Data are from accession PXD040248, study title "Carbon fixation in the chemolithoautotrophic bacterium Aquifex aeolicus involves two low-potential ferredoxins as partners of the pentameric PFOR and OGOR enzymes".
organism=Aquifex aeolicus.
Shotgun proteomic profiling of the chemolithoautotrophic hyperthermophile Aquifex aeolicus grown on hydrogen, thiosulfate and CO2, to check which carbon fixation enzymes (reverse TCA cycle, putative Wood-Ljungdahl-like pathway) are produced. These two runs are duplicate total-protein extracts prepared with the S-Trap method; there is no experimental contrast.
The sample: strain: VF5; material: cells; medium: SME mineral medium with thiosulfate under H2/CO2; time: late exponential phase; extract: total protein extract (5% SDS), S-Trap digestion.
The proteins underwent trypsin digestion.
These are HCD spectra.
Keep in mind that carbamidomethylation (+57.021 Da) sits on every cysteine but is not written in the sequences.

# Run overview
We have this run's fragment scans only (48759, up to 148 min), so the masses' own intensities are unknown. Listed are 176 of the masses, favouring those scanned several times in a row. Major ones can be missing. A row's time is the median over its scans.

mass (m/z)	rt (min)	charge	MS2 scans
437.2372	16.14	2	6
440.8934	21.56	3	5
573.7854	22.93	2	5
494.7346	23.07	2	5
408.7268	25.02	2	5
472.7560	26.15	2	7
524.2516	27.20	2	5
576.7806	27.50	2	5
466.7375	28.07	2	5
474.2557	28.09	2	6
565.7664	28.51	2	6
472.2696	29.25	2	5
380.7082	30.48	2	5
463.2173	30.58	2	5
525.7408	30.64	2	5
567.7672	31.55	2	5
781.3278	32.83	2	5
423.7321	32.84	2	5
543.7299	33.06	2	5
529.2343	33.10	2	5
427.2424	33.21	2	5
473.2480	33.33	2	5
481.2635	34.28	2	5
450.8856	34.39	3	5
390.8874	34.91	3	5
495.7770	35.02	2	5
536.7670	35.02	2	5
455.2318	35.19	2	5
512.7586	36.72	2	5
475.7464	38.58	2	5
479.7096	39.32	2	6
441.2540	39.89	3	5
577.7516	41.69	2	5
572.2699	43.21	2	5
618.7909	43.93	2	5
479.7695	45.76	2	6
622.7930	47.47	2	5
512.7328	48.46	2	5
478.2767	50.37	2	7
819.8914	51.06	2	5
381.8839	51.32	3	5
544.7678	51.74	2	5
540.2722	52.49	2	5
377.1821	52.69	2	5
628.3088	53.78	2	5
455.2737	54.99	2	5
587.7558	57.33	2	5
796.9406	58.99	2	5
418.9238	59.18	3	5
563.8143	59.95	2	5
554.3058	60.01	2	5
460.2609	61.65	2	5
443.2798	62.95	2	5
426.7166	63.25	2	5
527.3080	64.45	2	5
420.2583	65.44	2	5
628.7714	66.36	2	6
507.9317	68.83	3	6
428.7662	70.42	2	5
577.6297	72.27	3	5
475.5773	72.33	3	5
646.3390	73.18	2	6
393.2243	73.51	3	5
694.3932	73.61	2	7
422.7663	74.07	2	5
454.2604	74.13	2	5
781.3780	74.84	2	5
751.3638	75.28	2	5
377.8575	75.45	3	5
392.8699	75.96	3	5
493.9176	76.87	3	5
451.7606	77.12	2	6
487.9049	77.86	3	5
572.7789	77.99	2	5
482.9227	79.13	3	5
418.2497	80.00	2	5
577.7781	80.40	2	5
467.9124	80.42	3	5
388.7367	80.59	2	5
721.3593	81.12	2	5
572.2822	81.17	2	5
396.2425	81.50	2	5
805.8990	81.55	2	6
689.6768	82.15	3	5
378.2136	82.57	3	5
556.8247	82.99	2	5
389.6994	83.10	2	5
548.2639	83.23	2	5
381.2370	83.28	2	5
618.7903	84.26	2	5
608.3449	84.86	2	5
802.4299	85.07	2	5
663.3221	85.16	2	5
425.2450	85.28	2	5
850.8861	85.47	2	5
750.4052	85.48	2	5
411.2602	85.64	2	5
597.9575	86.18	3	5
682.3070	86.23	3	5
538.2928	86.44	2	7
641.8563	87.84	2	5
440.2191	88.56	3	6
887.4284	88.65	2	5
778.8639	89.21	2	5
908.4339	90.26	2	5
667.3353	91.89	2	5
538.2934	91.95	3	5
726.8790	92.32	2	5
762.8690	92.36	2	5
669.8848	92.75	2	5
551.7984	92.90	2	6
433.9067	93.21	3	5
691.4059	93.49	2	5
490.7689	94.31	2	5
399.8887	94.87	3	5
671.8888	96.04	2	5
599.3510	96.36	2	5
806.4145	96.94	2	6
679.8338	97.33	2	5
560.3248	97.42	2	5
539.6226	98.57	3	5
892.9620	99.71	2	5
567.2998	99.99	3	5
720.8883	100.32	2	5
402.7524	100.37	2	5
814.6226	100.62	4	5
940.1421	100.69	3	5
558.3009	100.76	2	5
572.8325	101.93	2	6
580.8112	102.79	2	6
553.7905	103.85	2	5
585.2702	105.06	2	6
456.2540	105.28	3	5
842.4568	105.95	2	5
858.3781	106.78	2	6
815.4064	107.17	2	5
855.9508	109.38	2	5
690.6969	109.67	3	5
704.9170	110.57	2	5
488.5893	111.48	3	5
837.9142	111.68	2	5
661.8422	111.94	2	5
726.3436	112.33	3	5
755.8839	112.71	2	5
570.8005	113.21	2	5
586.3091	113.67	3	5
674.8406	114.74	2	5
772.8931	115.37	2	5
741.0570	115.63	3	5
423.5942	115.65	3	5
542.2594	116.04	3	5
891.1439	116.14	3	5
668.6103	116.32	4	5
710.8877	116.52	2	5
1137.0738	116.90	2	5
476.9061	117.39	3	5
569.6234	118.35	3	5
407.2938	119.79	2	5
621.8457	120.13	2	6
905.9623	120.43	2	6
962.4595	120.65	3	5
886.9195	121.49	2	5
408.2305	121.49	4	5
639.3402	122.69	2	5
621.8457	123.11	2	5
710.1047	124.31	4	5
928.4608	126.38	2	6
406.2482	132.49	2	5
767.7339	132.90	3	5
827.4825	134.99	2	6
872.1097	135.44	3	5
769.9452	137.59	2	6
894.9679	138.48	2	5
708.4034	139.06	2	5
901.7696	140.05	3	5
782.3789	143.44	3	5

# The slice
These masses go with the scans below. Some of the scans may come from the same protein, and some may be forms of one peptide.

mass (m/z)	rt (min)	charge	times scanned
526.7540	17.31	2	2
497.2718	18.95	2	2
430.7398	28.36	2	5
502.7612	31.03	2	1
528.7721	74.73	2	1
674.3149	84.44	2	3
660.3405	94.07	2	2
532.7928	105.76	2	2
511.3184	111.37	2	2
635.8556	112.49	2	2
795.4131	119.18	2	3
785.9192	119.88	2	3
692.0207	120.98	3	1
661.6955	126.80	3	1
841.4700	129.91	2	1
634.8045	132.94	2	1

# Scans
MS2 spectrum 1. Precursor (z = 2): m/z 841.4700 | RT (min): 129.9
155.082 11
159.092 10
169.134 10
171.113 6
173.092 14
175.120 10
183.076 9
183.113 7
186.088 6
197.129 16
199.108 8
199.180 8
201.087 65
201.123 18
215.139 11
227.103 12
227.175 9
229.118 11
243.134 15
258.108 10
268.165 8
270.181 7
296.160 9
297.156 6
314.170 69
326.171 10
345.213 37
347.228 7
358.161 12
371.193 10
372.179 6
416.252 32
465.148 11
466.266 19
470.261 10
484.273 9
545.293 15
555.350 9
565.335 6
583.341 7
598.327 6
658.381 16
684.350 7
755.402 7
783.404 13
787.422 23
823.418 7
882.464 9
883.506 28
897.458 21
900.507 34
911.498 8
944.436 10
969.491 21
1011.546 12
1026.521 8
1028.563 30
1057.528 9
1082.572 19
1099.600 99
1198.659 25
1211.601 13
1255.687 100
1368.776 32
Ion assignments: y3 (345.21), y4 (416.25), y5 (545.29), y6 (658.38), y7 (787.42), y8 (900.51), y9 (1028.56), y10 (1099.60), y11 (1198.66), y12 (1255.69), y13 (1368.78), b2 (201.09), b3 (314.17), b5 (484.27), b6 (583.34), y9-NH3 (1011.55), y10-NH3 (1082.57), b2-H2O (183.08), b3-H2O (296.16), b5-H2O (466.27), b6-H2O (565.34), a2 (173.09), a6 (555.35), int LG (171.11), int PT (199.11), int LL-CO (199.18), int IE-CO (215.14), int LL (227.18), int IE (243.13), int LGV (270.18), int QIE (371.19), int EIE (372.18)
Possible peptides:
- EALLGVAQIEIEAPTK 0.99
Protein: Tetratricopeptide repeat protein (aq_1989, O67796)

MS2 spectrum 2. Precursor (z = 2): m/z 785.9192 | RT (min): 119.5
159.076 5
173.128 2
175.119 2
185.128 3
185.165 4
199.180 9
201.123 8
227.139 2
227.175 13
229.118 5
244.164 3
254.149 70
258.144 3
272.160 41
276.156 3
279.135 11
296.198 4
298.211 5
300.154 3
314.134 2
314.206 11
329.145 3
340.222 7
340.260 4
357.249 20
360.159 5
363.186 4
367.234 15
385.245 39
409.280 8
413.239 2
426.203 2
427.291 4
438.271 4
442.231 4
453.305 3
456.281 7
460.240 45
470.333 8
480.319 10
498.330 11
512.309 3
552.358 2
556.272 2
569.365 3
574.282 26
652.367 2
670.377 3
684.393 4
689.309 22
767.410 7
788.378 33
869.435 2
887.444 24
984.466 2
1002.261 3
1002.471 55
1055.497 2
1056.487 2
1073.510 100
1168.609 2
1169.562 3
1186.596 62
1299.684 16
Ion assignments: y2 (276.16), y3 (363.19), y4 (460.24), y5 (574.28), y6 (689.31), y7 (788.38), y8 (887.44), y9 (1002.47), y10 (1073.51), y11 (1186.60), y12 (1299.68), b2 (159.08), b3 (272.16), b4 (385.25), b5 (498.33), b6 (569.37), b7 (684.39), y2-H2O (258.14), y4-H2O (442.23), y5-H2O (556.27), y8-H2O (869.44), y9-H2O (984.47), y10-H2O (1055.50), y10-NH3 (1056.49), y11-NH3 (1169.56), b3-H2O (254.15), b4-H2O (367.23), b5-H2O (480.32), a3 (244.16), a4 (357.25), a5 (470.33), int SL-CO (173.13), int LA (185.13), int LL-CO (199.18), int SL (201.12), int LL (227.18), int SLL-H2O (296.20), int LLA (298.21), int LAD (300.15), int PSE (314.13), int SLL (314.21), int VDN (329.15), int LLL (340.26), int LLAD (413.24), int SLLL (427.29)
Possible peptides:
- ASLLLADVVDNPSEK 0.99
Protein: Tetratricopeptide repeat protein (aq_1989, O67796)

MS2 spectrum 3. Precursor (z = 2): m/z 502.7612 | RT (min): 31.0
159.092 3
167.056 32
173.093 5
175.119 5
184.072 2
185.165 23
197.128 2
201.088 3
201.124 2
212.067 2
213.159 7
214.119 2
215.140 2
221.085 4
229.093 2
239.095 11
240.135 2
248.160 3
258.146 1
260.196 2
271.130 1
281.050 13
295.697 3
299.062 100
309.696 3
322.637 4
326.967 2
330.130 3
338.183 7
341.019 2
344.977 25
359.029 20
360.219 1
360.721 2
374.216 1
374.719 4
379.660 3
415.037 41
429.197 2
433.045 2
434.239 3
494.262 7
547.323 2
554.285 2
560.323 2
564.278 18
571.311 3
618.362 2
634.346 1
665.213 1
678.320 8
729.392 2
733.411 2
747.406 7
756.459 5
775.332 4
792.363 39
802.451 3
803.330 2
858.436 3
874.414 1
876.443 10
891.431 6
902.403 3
Ion assignments: y1 (175.12), y2 (338.18), y4 (564.28), y5 (678.32), y6 (792.36), y7 (891.43), b2 (213.16), y6-NH3 (775.33), a2 (185.17)
Possible peptides:
- LVNNPEYR 0.99
Protein: Tetratricopeptide repeat protein (aq_1989, O67796)
Likely interfering peptide: KEEALWTK/2 at m/z 502.77, with y2 (248.16), b2 (258.15), y3 (434.24), y4 (547.32), b5 (571.31), y5 (618.36), y6 (747.41), b7 (858.44), y7 (876.44)

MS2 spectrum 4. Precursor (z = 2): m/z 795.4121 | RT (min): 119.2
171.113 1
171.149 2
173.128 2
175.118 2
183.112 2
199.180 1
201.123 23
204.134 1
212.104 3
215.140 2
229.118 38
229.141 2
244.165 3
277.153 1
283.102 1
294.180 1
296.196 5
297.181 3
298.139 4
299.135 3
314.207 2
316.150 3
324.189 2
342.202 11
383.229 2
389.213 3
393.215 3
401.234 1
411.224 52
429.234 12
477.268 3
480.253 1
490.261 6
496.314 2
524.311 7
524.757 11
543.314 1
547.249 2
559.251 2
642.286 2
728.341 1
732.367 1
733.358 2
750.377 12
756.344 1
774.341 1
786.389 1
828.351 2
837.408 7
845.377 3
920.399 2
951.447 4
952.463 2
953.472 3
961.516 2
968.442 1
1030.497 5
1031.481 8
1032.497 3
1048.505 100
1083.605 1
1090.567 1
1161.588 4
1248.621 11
Ion assignments: y2 (204.13), y4 (389.21), y5 (490.26), y7 (750.38), y8 (837.41), y9 (951.45), y10 (1048.51), y10^2 (524.76), y11 (1161.59), y12 (1248.62), b2 (229.12), b3 (342.20), b4 (429.23), y7-H2O (732.37), y7-NH3 (733.36), y10-H2O (1030.50), y10-NH3 (1031.48), b3-H2O (324.19), b4-H2O (411.22), b5-H2O (524.31), a2 (201.12), a3 (314.21), int PN (212.10), int PNS (299.14), int PYTNA (547.25), int PNSPY (559.25)
Possible peptides:
- DLISIPNSPYTNAGK 0.99
Protein: Tetratricopeptide repeat protein (aq_1989, O67796)

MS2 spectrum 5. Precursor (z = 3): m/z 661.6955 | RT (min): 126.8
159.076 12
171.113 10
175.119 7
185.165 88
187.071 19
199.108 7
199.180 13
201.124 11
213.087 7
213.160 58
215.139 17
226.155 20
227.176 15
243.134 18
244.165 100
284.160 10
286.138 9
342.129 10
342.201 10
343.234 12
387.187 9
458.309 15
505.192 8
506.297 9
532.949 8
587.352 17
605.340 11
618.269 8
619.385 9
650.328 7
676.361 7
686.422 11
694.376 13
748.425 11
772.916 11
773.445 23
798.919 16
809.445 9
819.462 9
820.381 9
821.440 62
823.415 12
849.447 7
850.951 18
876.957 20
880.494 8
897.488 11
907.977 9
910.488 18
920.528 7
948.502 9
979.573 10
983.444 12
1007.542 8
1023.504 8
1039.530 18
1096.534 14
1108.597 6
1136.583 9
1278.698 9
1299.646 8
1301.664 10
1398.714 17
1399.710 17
Ion assignments: y2 (244.17), y3 (343.23), y4 (506.30), y5 (619.39), y6 (748.43), y7 (819.46), y8 (948.50), y13^2 (772.92), y14^2 (821.44), b2 (213.16), b3 (342.20), y2-H2O (226.16), y11-H2O (1301.66), y15-H2O^2 (876.96), a2 (185.17), int LE-CO (215.14), int LE (243.13), int PPKEIE (694.38)
Possible peptides:
- VLEPPKEIEEAELYVPK 0.99
Protein: Tetratricopeptide repeat protein (aq_1989, O67796)

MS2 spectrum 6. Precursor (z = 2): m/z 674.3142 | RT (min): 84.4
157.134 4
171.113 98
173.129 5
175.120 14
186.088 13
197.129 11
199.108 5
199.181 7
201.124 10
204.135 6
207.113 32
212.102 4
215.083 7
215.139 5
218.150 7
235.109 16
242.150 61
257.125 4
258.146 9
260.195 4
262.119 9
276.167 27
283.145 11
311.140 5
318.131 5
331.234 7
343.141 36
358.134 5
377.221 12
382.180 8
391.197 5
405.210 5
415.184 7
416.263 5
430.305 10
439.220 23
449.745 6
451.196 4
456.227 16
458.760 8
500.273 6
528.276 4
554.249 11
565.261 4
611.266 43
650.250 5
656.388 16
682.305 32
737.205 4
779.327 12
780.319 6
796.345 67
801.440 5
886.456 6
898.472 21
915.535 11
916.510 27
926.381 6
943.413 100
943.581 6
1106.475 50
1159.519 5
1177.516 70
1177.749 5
Ion assignments: y3 (439.22), y4 (554.25), y5 (611.27), y6 (682.31), y7 (796.35), y8 (943.41), y9 (1106.48), y10 (1177.52), b2 (171.11), b3 (242.15), b4 (405.21), y2-H2O (258.15), y7-NH3 (779.33), y8-NH3 (926.38), y10-H2O (1159.52), a4 (377.22), int NA (186.09), int AY-CO (207.11), int AY (235.11), int FN (262.12), int YF-CO (283.15), int YF (311.14), int NAGD (358.13)
Possible peptides:
- AVAYFNAGDYEK 0.99
Protein: Tetratricopeptide repeat protein (aq_1989, O67796)

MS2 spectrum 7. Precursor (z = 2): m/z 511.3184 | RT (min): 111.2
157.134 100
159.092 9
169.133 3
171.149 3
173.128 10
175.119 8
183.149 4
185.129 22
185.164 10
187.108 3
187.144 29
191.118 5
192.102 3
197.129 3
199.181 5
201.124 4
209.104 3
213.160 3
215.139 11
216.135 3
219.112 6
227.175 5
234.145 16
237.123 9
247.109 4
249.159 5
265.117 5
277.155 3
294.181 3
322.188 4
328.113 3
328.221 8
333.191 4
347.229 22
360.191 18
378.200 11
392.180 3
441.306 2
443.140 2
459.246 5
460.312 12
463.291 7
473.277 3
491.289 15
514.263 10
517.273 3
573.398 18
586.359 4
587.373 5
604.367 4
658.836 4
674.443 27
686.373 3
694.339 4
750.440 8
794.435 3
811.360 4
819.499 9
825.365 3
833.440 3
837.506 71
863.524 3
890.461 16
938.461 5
Ion assignments: y2 (234.15), y3 (347.23), y4 (460.31), y5 (573.40), y6 (674.44), y7 (837.51), b2 (185.13), y2-H2O (216.14), y7-H2O (819.50), a2 (157.13), int LS-CO (173.13), int LI-CO (199.18), int LS (201.12), int LI (227.18), int YT-CO (237.12), int YT-H2O (247.11), int IY-CO (249.16), int YT (265.12), int IY (277.16), int TLI (328.22), int IYT-H2O (360.19), int IYT (378.20), int TLIL (441.31), int IYTL (491.29)
Possible peptides:
- AIYTLILSK 0.99
Protein: Tetratricopeptide repeat protein (aq_1989, O67796)
Likely interfering peptide: TLAFAHGFNIHFR/3 at m/z 510.94, with y1 (175.12), b2 (215.14), y2 (322.19), y3 (459.25), y5 (686.37), y6 (833.44), y7 (890.46)

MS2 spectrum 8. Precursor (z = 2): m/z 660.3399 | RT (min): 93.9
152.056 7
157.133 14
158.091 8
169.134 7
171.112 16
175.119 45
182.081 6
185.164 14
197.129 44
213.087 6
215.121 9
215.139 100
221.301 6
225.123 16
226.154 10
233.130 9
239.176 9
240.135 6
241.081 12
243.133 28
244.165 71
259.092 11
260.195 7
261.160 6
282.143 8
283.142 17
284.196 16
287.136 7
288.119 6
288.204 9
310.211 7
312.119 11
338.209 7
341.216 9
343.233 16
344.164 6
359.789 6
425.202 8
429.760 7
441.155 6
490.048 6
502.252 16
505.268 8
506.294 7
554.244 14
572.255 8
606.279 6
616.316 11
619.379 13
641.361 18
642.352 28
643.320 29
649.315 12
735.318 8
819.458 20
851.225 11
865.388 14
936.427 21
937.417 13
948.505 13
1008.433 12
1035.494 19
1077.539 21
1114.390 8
Compared with scan 5, this peptide measures about 663.40 Da lighter. Recurring here: scan 5's y2, y3, y4, y5, y7 and y8.
Ion assignments: y2 (244.17), y3 (343.23), y4 (506.29), y5 (619.38), y7 (819.46), y8 (948.51), y9 (1077.54), b2 (243.13), b5 (572.26), y2-H2O (226.15), b2-H2O (225.12), b5-H2O (554.24), a2 (215.14)
Possible peptides:
- EIEEAELYVPK 0.99
Protein: Tetratricopeptide repeat protein (aq_1989, O67796)

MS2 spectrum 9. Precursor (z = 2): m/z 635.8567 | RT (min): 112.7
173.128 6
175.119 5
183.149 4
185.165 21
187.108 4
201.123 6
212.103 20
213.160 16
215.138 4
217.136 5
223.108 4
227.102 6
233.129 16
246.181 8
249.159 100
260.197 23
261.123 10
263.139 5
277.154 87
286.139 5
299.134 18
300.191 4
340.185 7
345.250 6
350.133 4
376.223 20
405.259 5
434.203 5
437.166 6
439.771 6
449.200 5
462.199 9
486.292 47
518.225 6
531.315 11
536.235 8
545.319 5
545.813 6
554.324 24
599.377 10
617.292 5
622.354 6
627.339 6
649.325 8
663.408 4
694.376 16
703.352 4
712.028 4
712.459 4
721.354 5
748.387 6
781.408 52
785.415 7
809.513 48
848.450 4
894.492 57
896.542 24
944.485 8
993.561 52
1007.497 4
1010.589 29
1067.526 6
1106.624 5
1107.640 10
Ion assignments: y2 (260.20), y4 (486.29), y5 (599.38), y5^2 (300.19), y6 (712.46), y7 (809.51), y7^2 (405.26), y8 (896.54), y9 (1010.59), y10 (1107.64), y10^2 (554.32), b2 (261.12), b4 (462.20), b7 (785.42), y8-H2O^2 (439.77), y9-NH3 (993.56), y10-H2O^2 (545.32), y10-NH3^2 (545.81), a2 (233.13), a4 (434.20), precursor-NH3^2 (627.34), int PNS (299.13), int LPE (340.19), int PNSPLL (622.35), int PLLPEL (663.41)
Possible peptides:
- YPNSPLLPELK 0.99
Protein: Tetratricopeptide repeat protein (aq_1989, O67796)
Likely interfering peptide: YLVLSYGEVVK/2 at m/z 635.36, with y2 (246.18), b2 (277.15), y3 (345.25), b3 (376.22), y5 (531.32), y6 (694.38), y7 (781.41), y8 (894.49)

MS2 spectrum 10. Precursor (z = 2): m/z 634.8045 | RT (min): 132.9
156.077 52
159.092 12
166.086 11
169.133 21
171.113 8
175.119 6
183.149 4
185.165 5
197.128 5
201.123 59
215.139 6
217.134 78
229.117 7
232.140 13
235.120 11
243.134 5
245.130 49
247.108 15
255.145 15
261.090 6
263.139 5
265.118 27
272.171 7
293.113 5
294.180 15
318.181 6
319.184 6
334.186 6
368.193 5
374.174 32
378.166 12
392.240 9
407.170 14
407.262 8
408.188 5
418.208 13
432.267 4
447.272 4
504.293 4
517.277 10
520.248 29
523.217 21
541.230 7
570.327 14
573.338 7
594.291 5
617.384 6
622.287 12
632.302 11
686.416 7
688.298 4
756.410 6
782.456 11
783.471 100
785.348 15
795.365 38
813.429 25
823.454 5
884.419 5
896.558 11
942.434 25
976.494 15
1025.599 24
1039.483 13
Ion assignments: y2 (294.18), y3 (407.26), y4 (570.33), y5 (756.41), y6 (813.43), y7 (976.49), b2 (293.11), a2 (265.12), imm W (159.09)
Possible peptides:
- EYYGWYLFK 0.90
Protein: Tetratricopeptide repeat protein (aq_1989, O67796)
Likely interfering peptide: LMELPIIIDGR/2 at m/z 635.37, with y1 (175.12), y2 (232.14), b2 (245.13), b3 (374.17), y5 (573.34), y6 (686.42), y7 (783.47), y8 (896.56), y9 (1025.60)

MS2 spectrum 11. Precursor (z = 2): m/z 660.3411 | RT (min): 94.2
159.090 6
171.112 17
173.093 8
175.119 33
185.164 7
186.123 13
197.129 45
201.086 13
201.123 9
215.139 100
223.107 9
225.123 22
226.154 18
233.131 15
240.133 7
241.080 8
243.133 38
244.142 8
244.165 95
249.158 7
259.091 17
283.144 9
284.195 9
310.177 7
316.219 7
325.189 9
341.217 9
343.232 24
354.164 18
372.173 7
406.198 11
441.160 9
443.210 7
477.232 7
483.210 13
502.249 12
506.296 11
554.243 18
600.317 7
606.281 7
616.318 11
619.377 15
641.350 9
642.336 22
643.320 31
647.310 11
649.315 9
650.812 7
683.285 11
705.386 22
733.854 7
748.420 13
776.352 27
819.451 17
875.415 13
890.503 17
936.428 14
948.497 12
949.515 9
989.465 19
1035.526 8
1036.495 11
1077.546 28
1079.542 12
The same precursor as scan 8 and at about the same time. The peaks in common include that scan's b2, y2, y3, y4, y5, y7, y8 and y9.
Ion assignments: y2 (244.17), y3 (343.23), y4 (506.30), y5 (619.38), y6 (748.42), y7 (819.45), y8 (948.50), y9 (1077.55), b2 (243.13), b3 (372.17), y2-H2O (226.15), b2-H2O (225.12), b3-H2O (354.16), b4-H2O (483.21), b5-H2O (554.24), b6-H2O (683.29), a2 (215.14), int EA-CO (173.09), int VP (197.13), int EA (201.09), int EE-H2O (241.08), int EE (259.09), int ELY (406.20), int IEEA (443.21), int AELY (477.23)
Possible peptides:
- EIEEAELYVPK 0.99
Protein: Tetratricopeptide repeat protein (aq_1989, O67796)

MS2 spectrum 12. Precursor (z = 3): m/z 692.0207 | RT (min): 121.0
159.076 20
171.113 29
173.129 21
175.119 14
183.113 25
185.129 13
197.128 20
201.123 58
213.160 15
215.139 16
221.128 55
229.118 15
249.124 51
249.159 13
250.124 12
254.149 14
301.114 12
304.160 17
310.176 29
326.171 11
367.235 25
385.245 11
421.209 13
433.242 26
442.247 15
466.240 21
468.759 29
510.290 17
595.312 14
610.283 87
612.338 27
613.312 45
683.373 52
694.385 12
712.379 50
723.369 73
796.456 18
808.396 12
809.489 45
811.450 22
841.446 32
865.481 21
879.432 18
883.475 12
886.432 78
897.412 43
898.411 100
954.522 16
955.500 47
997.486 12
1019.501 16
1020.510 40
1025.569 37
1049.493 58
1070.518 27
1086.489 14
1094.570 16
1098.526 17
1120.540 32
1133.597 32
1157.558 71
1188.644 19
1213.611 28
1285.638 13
Ion assignments: y2 (310.18), y5 (610.28), y6 (723.37), y7 (886.43), y8 (1049.49), y9 (1120.54), b2 (159.08), b6 (612.34), b7 (683.37), b8 (796.46), b9^2 (442.25), b10 (954.52), b11 (1025.57), y3-H2O (421.21), b6-NH3 (595.31), b9-H2O (865.48), b9-H2O^2 (433.24), b10-H2O^2 (468.76), int GNE (301.11), int PEV (326.17), int PEVAL (510.29)
Possible peptides:
- SAKPEVALSAAYYLGNEYK 0.99
Protein: Tetratricopeptide repeat protein (aq_1989, O67796)

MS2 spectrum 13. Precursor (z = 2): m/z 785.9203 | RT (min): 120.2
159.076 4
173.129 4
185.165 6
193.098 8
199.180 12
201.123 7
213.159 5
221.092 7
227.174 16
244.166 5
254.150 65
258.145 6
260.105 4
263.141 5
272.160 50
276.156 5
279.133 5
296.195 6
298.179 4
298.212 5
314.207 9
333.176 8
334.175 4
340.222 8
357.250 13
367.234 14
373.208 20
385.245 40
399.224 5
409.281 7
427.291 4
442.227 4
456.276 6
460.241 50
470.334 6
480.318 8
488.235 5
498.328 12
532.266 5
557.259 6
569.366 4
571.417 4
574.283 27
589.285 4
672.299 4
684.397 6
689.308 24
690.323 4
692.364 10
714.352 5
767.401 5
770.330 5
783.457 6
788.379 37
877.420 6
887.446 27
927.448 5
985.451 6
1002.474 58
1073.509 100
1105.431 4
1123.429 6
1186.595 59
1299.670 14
Same precursor as scan 2. Shared peaks include that scan's y5, y6, y7, y8, y9, y10, y11 and y12.
Ion assignments: y2 (276.16), y4 (460.24), y5 (574.28), y6 (689.31), y7 (788.38), y8 (887.45), y9 (1002.47), y10 (1073.51), y11 (1186.60), y12 (1299.67), b2 (159.08), b3 (272.16), b4 (385.25), b5 (498.33), b6 (569.37), b7 (684.40), b8 (783.46), y2-H2O (258.15), y4-H2O (442.23), y5-NH3 (557.26), y9-NH3 (985.45), b3-H2O (254.15), b4-H2O (367.23), b5-H2O (480.32), a3 (244.17), a4 (357.25), a5 (470.33), int SL-CO (173.13), int LL-CO (199.18), int SL (201.12), int LL (227.17), int SLL-H2O (296.20), int LLA (298.21), int SLL (314.21), int LADV (399.22), int SLLL (427.29)
Possible peptides:
- ASLLLADVVDNPSEK 0.99
Protein: Tetratricopeptide repeat protein (aq_1989, O67796)

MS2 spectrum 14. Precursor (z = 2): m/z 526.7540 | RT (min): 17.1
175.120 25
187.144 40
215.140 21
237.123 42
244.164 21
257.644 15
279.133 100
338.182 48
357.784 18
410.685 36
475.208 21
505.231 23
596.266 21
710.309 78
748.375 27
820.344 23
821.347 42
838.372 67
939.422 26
Ion assignments: y1 (175.12), y2 (338.18), y4 (596.27), y5 (710.31), y6 (838.37), y7 (939.42), b2 (215.14), y6-NH3 (821.35), y6-H2O^2 (410.69), a2 (187.14)
Possible peptides:
- LTQNEEYR 0.99
Protein: Tetratricopeptide repeat protein (aq_1989, O67796)

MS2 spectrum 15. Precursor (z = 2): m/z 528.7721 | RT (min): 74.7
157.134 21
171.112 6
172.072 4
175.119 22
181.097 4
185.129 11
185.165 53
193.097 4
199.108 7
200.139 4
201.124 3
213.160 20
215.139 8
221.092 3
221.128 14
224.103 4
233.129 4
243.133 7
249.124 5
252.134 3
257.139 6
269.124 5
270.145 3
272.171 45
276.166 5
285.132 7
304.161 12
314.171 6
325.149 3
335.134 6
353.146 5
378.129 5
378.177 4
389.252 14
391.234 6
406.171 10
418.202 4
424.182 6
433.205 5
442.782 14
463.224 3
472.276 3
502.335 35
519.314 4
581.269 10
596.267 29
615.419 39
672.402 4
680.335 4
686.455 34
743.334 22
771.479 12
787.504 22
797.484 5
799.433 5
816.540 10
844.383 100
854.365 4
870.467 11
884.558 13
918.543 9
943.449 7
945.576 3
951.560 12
Ion assignments: y1 (175.12), y2 (304.16), y3 (433.21), y4 (596.27), y5 (743.33), y6 (844.38), y7 (943.45), b2 (213.16), y7-H2O^2 (463.22), a2 (185.17)
Possible peptides:
- LVTFYEER 0.99
Protein: Tetratricopeptide repeat protein (aq_1989, O67796)
Likely interfering peptide: NGPTAIILTR/2 at m/z 528.31, with b2 (172.07), b3 (269.12), y2 (276.17), y3 (389.25), y4 (502.34), y5 (615.42), y6 (686.46), y7 (787.50), y8 (884.56)

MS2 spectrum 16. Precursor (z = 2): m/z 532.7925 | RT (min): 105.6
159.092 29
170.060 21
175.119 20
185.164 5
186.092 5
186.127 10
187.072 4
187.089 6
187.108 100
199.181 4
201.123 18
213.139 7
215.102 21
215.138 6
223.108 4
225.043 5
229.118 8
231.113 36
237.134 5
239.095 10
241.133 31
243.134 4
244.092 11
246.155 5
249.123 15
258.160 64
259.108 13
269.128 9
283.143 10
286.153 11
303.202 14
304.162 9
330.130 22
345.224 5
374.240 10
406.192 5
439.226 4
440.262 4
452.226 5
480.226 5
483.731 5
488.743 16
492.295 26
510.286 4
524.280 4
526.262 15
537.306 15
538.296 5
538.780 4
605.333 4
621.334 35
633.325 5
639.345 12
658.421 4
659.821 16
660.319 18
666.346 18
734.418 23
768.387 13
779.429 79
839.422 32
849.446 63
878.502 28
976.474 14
Ion assignments: y3 (303.20), y4 (374.24), y5 (537.31), y6 (666.35), y7 (779.43), y8 (878.50), b2 (286.15), a2 (258.16), precursor-NH3^2 (524.28), imm W (159.09)
Possible peptides:
- WVLEYAGVK 0.99
Protein: Tetratricopeptide repeat protein (aq_1989, O67796)
Likely interfering peptide: EFGGEVHAEISYTR/3 at m/z 532.25, with y1 (175.12), y4 (526.26), y5 (639.35), y6 (768.39), y7 (839.42)

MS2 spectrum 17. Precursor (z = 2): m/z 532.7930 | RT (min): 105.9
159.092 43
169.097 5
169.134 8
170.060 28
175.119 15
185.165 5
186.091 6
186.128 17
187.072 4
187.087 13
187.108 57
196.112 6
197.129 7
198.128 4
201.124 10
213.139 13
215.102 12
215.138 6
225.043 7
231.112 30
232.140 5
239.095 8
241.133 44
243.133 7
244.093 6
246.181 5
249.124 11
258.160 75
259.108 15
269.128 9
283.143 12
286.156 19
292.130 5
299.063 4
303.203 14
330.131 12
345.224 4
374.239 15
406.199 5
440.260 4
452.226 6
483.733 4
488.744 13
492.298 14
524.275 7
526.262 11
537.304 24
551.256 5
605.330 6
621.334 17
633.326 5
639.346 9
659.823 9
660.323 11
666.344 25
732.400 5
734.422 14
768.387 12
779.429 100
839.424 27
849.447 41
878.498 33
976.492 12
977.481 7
The same precursor as scan 16 and at about the same time. Recurring here: scan 16's b2, y3, y4, y5, y6, y7 and y8.
Ion assignments: y2 (246.18), y3 (303.20), y4 (374.24), y5 (537.30), y6 (666.34), y7 (779.43), y8 (878.50), b2 (286.16), a2 (258.16), precursor-NH3^2 (524.28), int YAG (292.13), int LEY (406.20), imm W (159.09)
Possible peptides:
- WVLEYAGVK 0.99
Protein: Tetratricopeptide repeat protein (aq_1989, O67796)
Likely interfering peptide: EFGGEVHAEISYTR/3 at m/z 532.25, with y1 (175.12), y4 (526.26), y5 (639.35), y6 (768.39), y7 (839.42)

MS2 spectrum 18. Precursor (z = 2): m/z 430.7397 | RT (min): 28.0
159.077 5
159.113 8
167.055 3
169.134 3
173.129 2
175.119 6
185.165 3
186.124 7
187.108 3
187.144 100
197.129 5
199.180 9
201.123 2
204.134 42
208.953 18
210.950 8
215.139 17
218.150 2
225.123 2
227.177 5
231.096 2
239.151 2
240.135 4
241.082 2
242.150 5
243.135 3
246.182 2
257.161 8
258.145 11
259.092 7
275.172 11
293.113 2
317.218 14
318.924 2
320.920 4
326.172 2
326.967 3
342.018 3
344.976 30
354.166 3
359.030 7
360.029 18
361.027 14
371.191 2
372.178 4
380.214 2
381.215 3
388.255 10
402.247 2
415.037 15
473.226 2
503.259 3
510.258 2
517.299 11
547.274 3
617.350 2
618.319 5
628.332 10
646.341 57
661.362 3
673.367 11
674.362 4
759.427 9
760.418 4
Ion assignments: y2 (204.13), y3 (275.17), y4 (388.26), y5 (517.30), y6 (646.34), y7 (759.43), y7^2 (380.21), b2 (215.14), b4 (473.23), y2-H2O (186.12), y2-NH3 (187.11), y3-H2O (257.16), y3-NH3 (258.15), y6-H2O (628.33), b2-H2O (197.13), b3-H2O (326.17), a2 (187.14), int LE-H2O (225.12), int EE-CO (231.10), int EE-H2O (241.08), int IAG (242.15), int LE (243.14), int EE (259.09), int LEE-H2O (354.17), int EIAG (371.19), int LEE (372.18)
Possible peptides:
- TLEEIAGK 0.95
Protein: Tetratricopeptide repeat protein (aq_1989, O67796)

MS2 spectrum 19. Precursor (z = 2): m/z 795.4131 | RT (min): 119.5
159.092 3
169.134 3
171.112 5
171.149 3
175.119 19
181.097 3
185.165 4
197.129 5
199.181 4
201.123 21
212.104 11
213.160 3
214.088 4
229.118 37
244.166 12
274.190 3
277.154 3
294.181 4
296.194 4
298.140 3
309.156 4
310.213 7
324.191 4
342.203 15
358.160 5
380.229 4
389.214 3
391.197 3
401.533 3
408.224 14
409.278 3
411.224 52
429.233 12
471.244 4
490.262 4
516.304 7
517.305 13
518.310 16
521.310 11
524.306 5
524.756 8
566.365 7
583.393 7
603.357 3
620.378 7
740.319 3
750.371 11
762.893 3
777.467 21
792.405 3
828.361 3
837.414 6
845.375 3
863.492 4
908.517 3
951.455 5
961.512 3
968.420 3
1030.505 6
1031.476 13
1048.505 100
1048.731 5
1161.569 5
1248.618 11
The same precursor as scan 4 and at about the same time. Recurring here: that scan's y4, y5, y7, y8, y9, y10, y10^2 and y12.
Ion assignments: y4 (389.21), y5 (490.26), y7 (750.37), y8 (837.41), y9 (951.46), y10 (1048.51), y10^2 (524.76), y12 (1248.62), b2 (229.12), b3 (342.20), b4 (429.23), y10-H2O (1030.51), y10-NH3 (1031.48), b3-H2O (324.19), b4-H2O (411.22), b5-H2O (524.31), a2 (201.12), int PN (212.10)
Possible peptides:
- DLISIPNSPYTNAGK 0.99
Protein: Tetratricopeptide repeat protein (aq_1989, O67796)

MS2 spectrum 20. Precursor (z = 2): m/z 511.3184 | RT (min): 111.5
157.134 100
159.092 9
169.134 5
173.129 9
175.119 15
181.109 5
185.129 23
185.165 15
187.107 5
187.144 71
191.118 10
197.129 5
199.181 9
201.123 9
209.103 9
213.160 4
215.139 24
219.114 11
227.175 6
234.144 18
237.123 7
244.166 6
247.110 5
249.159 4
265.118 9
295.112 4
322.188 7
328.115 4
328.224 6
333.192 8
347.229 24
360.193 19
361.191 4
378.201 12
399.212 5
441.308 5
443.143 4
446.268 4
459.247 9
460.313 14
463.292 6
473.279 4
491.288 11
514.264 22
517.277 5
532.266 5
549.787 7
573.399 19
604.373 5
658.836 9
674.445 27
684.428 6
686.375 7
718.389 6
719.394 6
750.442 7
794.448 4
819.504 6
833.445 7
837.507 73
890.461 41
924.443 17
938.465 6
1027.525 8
The same precursor as scan 7 and at about the same time. The peaks in common include that scan's b2, y2, y3, y4, y5, y6 and y7.
Ion assignments: y2 (234.14), y3 (347.23), y4 (460.31), y5 (573.40), y6 (674.45), y7 (837.51), b2 (185.13), y7-H2O (819.50), a2 (157.13), int TLI (328.22), int IYT-H2O (360.19), int IYT (378.20), int TLIL (441.31), int IYTL (491.29)
Possible peptides:
- AIYTLILSK 0.99
Protein: Tetratricopeptide repeat protein (aq_1989, O67796)
Likely interfering peptide: TLAFAHGFNIHFR/3 at m/z 510.94, with y1 (175.12), b2 (215.14), y2 (322.19), y3 (459.25), y5 (686.38), y6 (833.45), y7 (890.46), y8 (1027.53)

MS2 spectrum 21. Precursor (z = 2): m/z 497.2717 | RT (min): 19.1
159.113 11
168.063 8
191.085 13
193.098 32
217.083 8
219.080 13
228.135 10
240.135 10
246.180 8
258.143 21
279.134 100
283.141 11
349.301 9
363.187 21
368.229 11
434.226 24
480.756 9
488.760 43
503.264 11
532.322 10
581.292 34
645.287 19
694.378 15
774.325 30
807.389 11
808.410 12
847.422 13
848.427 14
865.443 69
Ion assignments: y3 (363.19), y4 (434.23), y5 (581.29), y6 (694.38), y7 (808.41), y8 (865.44), b8 (847.42), y2-H2O (258.14), y8-NH3 (848.43), b3-NH3 (283.14), precursor-NH3^2 (488.76), int SE (217.08), int NL (228.14)
Possible peptides:
- KGNLFASEK 0.99
Protein: Tetratricopeptide repeat protein (aq_1989, O67796)

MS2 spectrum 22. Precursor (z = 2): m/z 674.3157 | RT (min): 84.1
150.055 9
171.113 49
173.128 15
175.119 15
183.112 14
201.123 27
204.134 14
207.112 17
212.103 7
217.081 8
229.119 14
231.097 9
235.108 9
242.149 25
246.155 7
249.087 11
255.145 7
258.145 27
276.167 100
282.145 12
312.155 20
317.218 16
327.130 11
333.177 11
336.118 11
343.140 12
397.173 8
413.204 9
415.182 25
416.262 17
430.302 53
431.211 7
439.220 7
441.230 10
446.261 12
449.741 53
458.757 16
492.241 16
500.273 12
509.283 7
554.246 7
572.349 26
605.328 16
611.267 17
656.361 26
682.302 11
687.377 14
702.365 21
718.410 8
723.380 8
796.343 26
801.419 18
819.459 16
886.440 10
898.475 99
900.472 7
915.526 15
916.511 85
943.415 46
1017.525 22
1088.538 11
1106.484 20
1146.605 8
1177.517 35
Same precursor as scan 6 and at about the same time. Shared peaks include scan 6's y3, y4, y5, y6, y7, y8, y9 and y10.
Ion assignments: y3 (439.22), y4 (554.25), y5 (611.27), y6 (682.30), y7 (796.34), y8 (943.42), y9 (1106.48), y10 (1177.52), b2 (171.11), b3 (242.15), y2-H2O (258.15), int GDY (336.12)
Possible peptides:
- AVAYFNAGDYEK 0.99
Protein: Tetratricopeptide repeat protein (aq_1989, O67796)

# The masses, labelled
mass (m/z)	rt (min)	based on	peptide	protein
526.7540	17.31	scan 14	LTQNEEYR	Tetratricopeptide repeat protein (O67796)
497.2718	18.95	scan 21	KGNLFASEK	Tetratricopeptide repeat protein (O67796)
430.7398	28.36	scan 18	TLEEIAGK	Tetratricopeptide repeat protein (O67796)
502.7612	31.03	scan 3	LVNNPEYR	Tetratricopeptide repeat protein (O67796)
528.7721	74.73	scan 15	LVTFYEER	Tetratricopeptide repeat protein (O67796)
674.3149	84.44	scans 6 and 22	AVAYFNAGDYEK	Tetratricopeptide repeat protein (O67796)
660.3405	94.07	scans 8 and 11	EIEEAELYVPK	Tetratricopeptide repeat protein (O67796)
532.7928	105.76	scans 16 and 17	WVLEYAGVK	Tetratricopeptide repeat protein (O67796)
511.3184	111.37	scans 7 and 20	AIYTLILSK	Tetratricopeptide repeat protein (O67796)
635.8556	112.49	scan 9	YPNSPLLPELK	Tetratricopeptide repeat protein (O67796)
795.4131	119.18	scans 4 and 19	DLISIPNSPYTNAGK	Tetratricopeptide repeat protein (O67796)
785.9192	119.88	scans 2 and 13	ASLLLADVVDNPSEK	Tetratricopeptide repeat protein (O67796)
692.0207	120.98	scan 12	SAKPEVALSAAYYLGNEYK	Tetratricopeptide repeat protein (O67796)
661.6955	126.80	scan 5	VLEPPKEIEEAELYVPK	Tetratricopeptide repeat protein (O67796)
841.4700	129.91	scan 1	EALLGVAQIEIEAPTK	Tetratricopeptide repeat protein (O67796)
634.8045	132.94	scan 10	EYYGWYLFK	Tetratricopeptide repeat protein (O67796)

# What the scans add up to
- Scans 1, 2, 3, 4, 5, 6, 7, 8, 9, 10, 11, 12, 13, 14, 15, 16, 17, 18, 19, 20, 21 and 22: 16 peptides of Tetratricopeptide repeat protein (aq_1989, O67796). These scans cover residues 66-82, 104-112, 116-130, 329-337, 407-414, 421-429, 447-458, 523-530, 552-560, 569-584, 597-607, 630-637, 640-654, 677-684 and 758-776 of its 853 residues.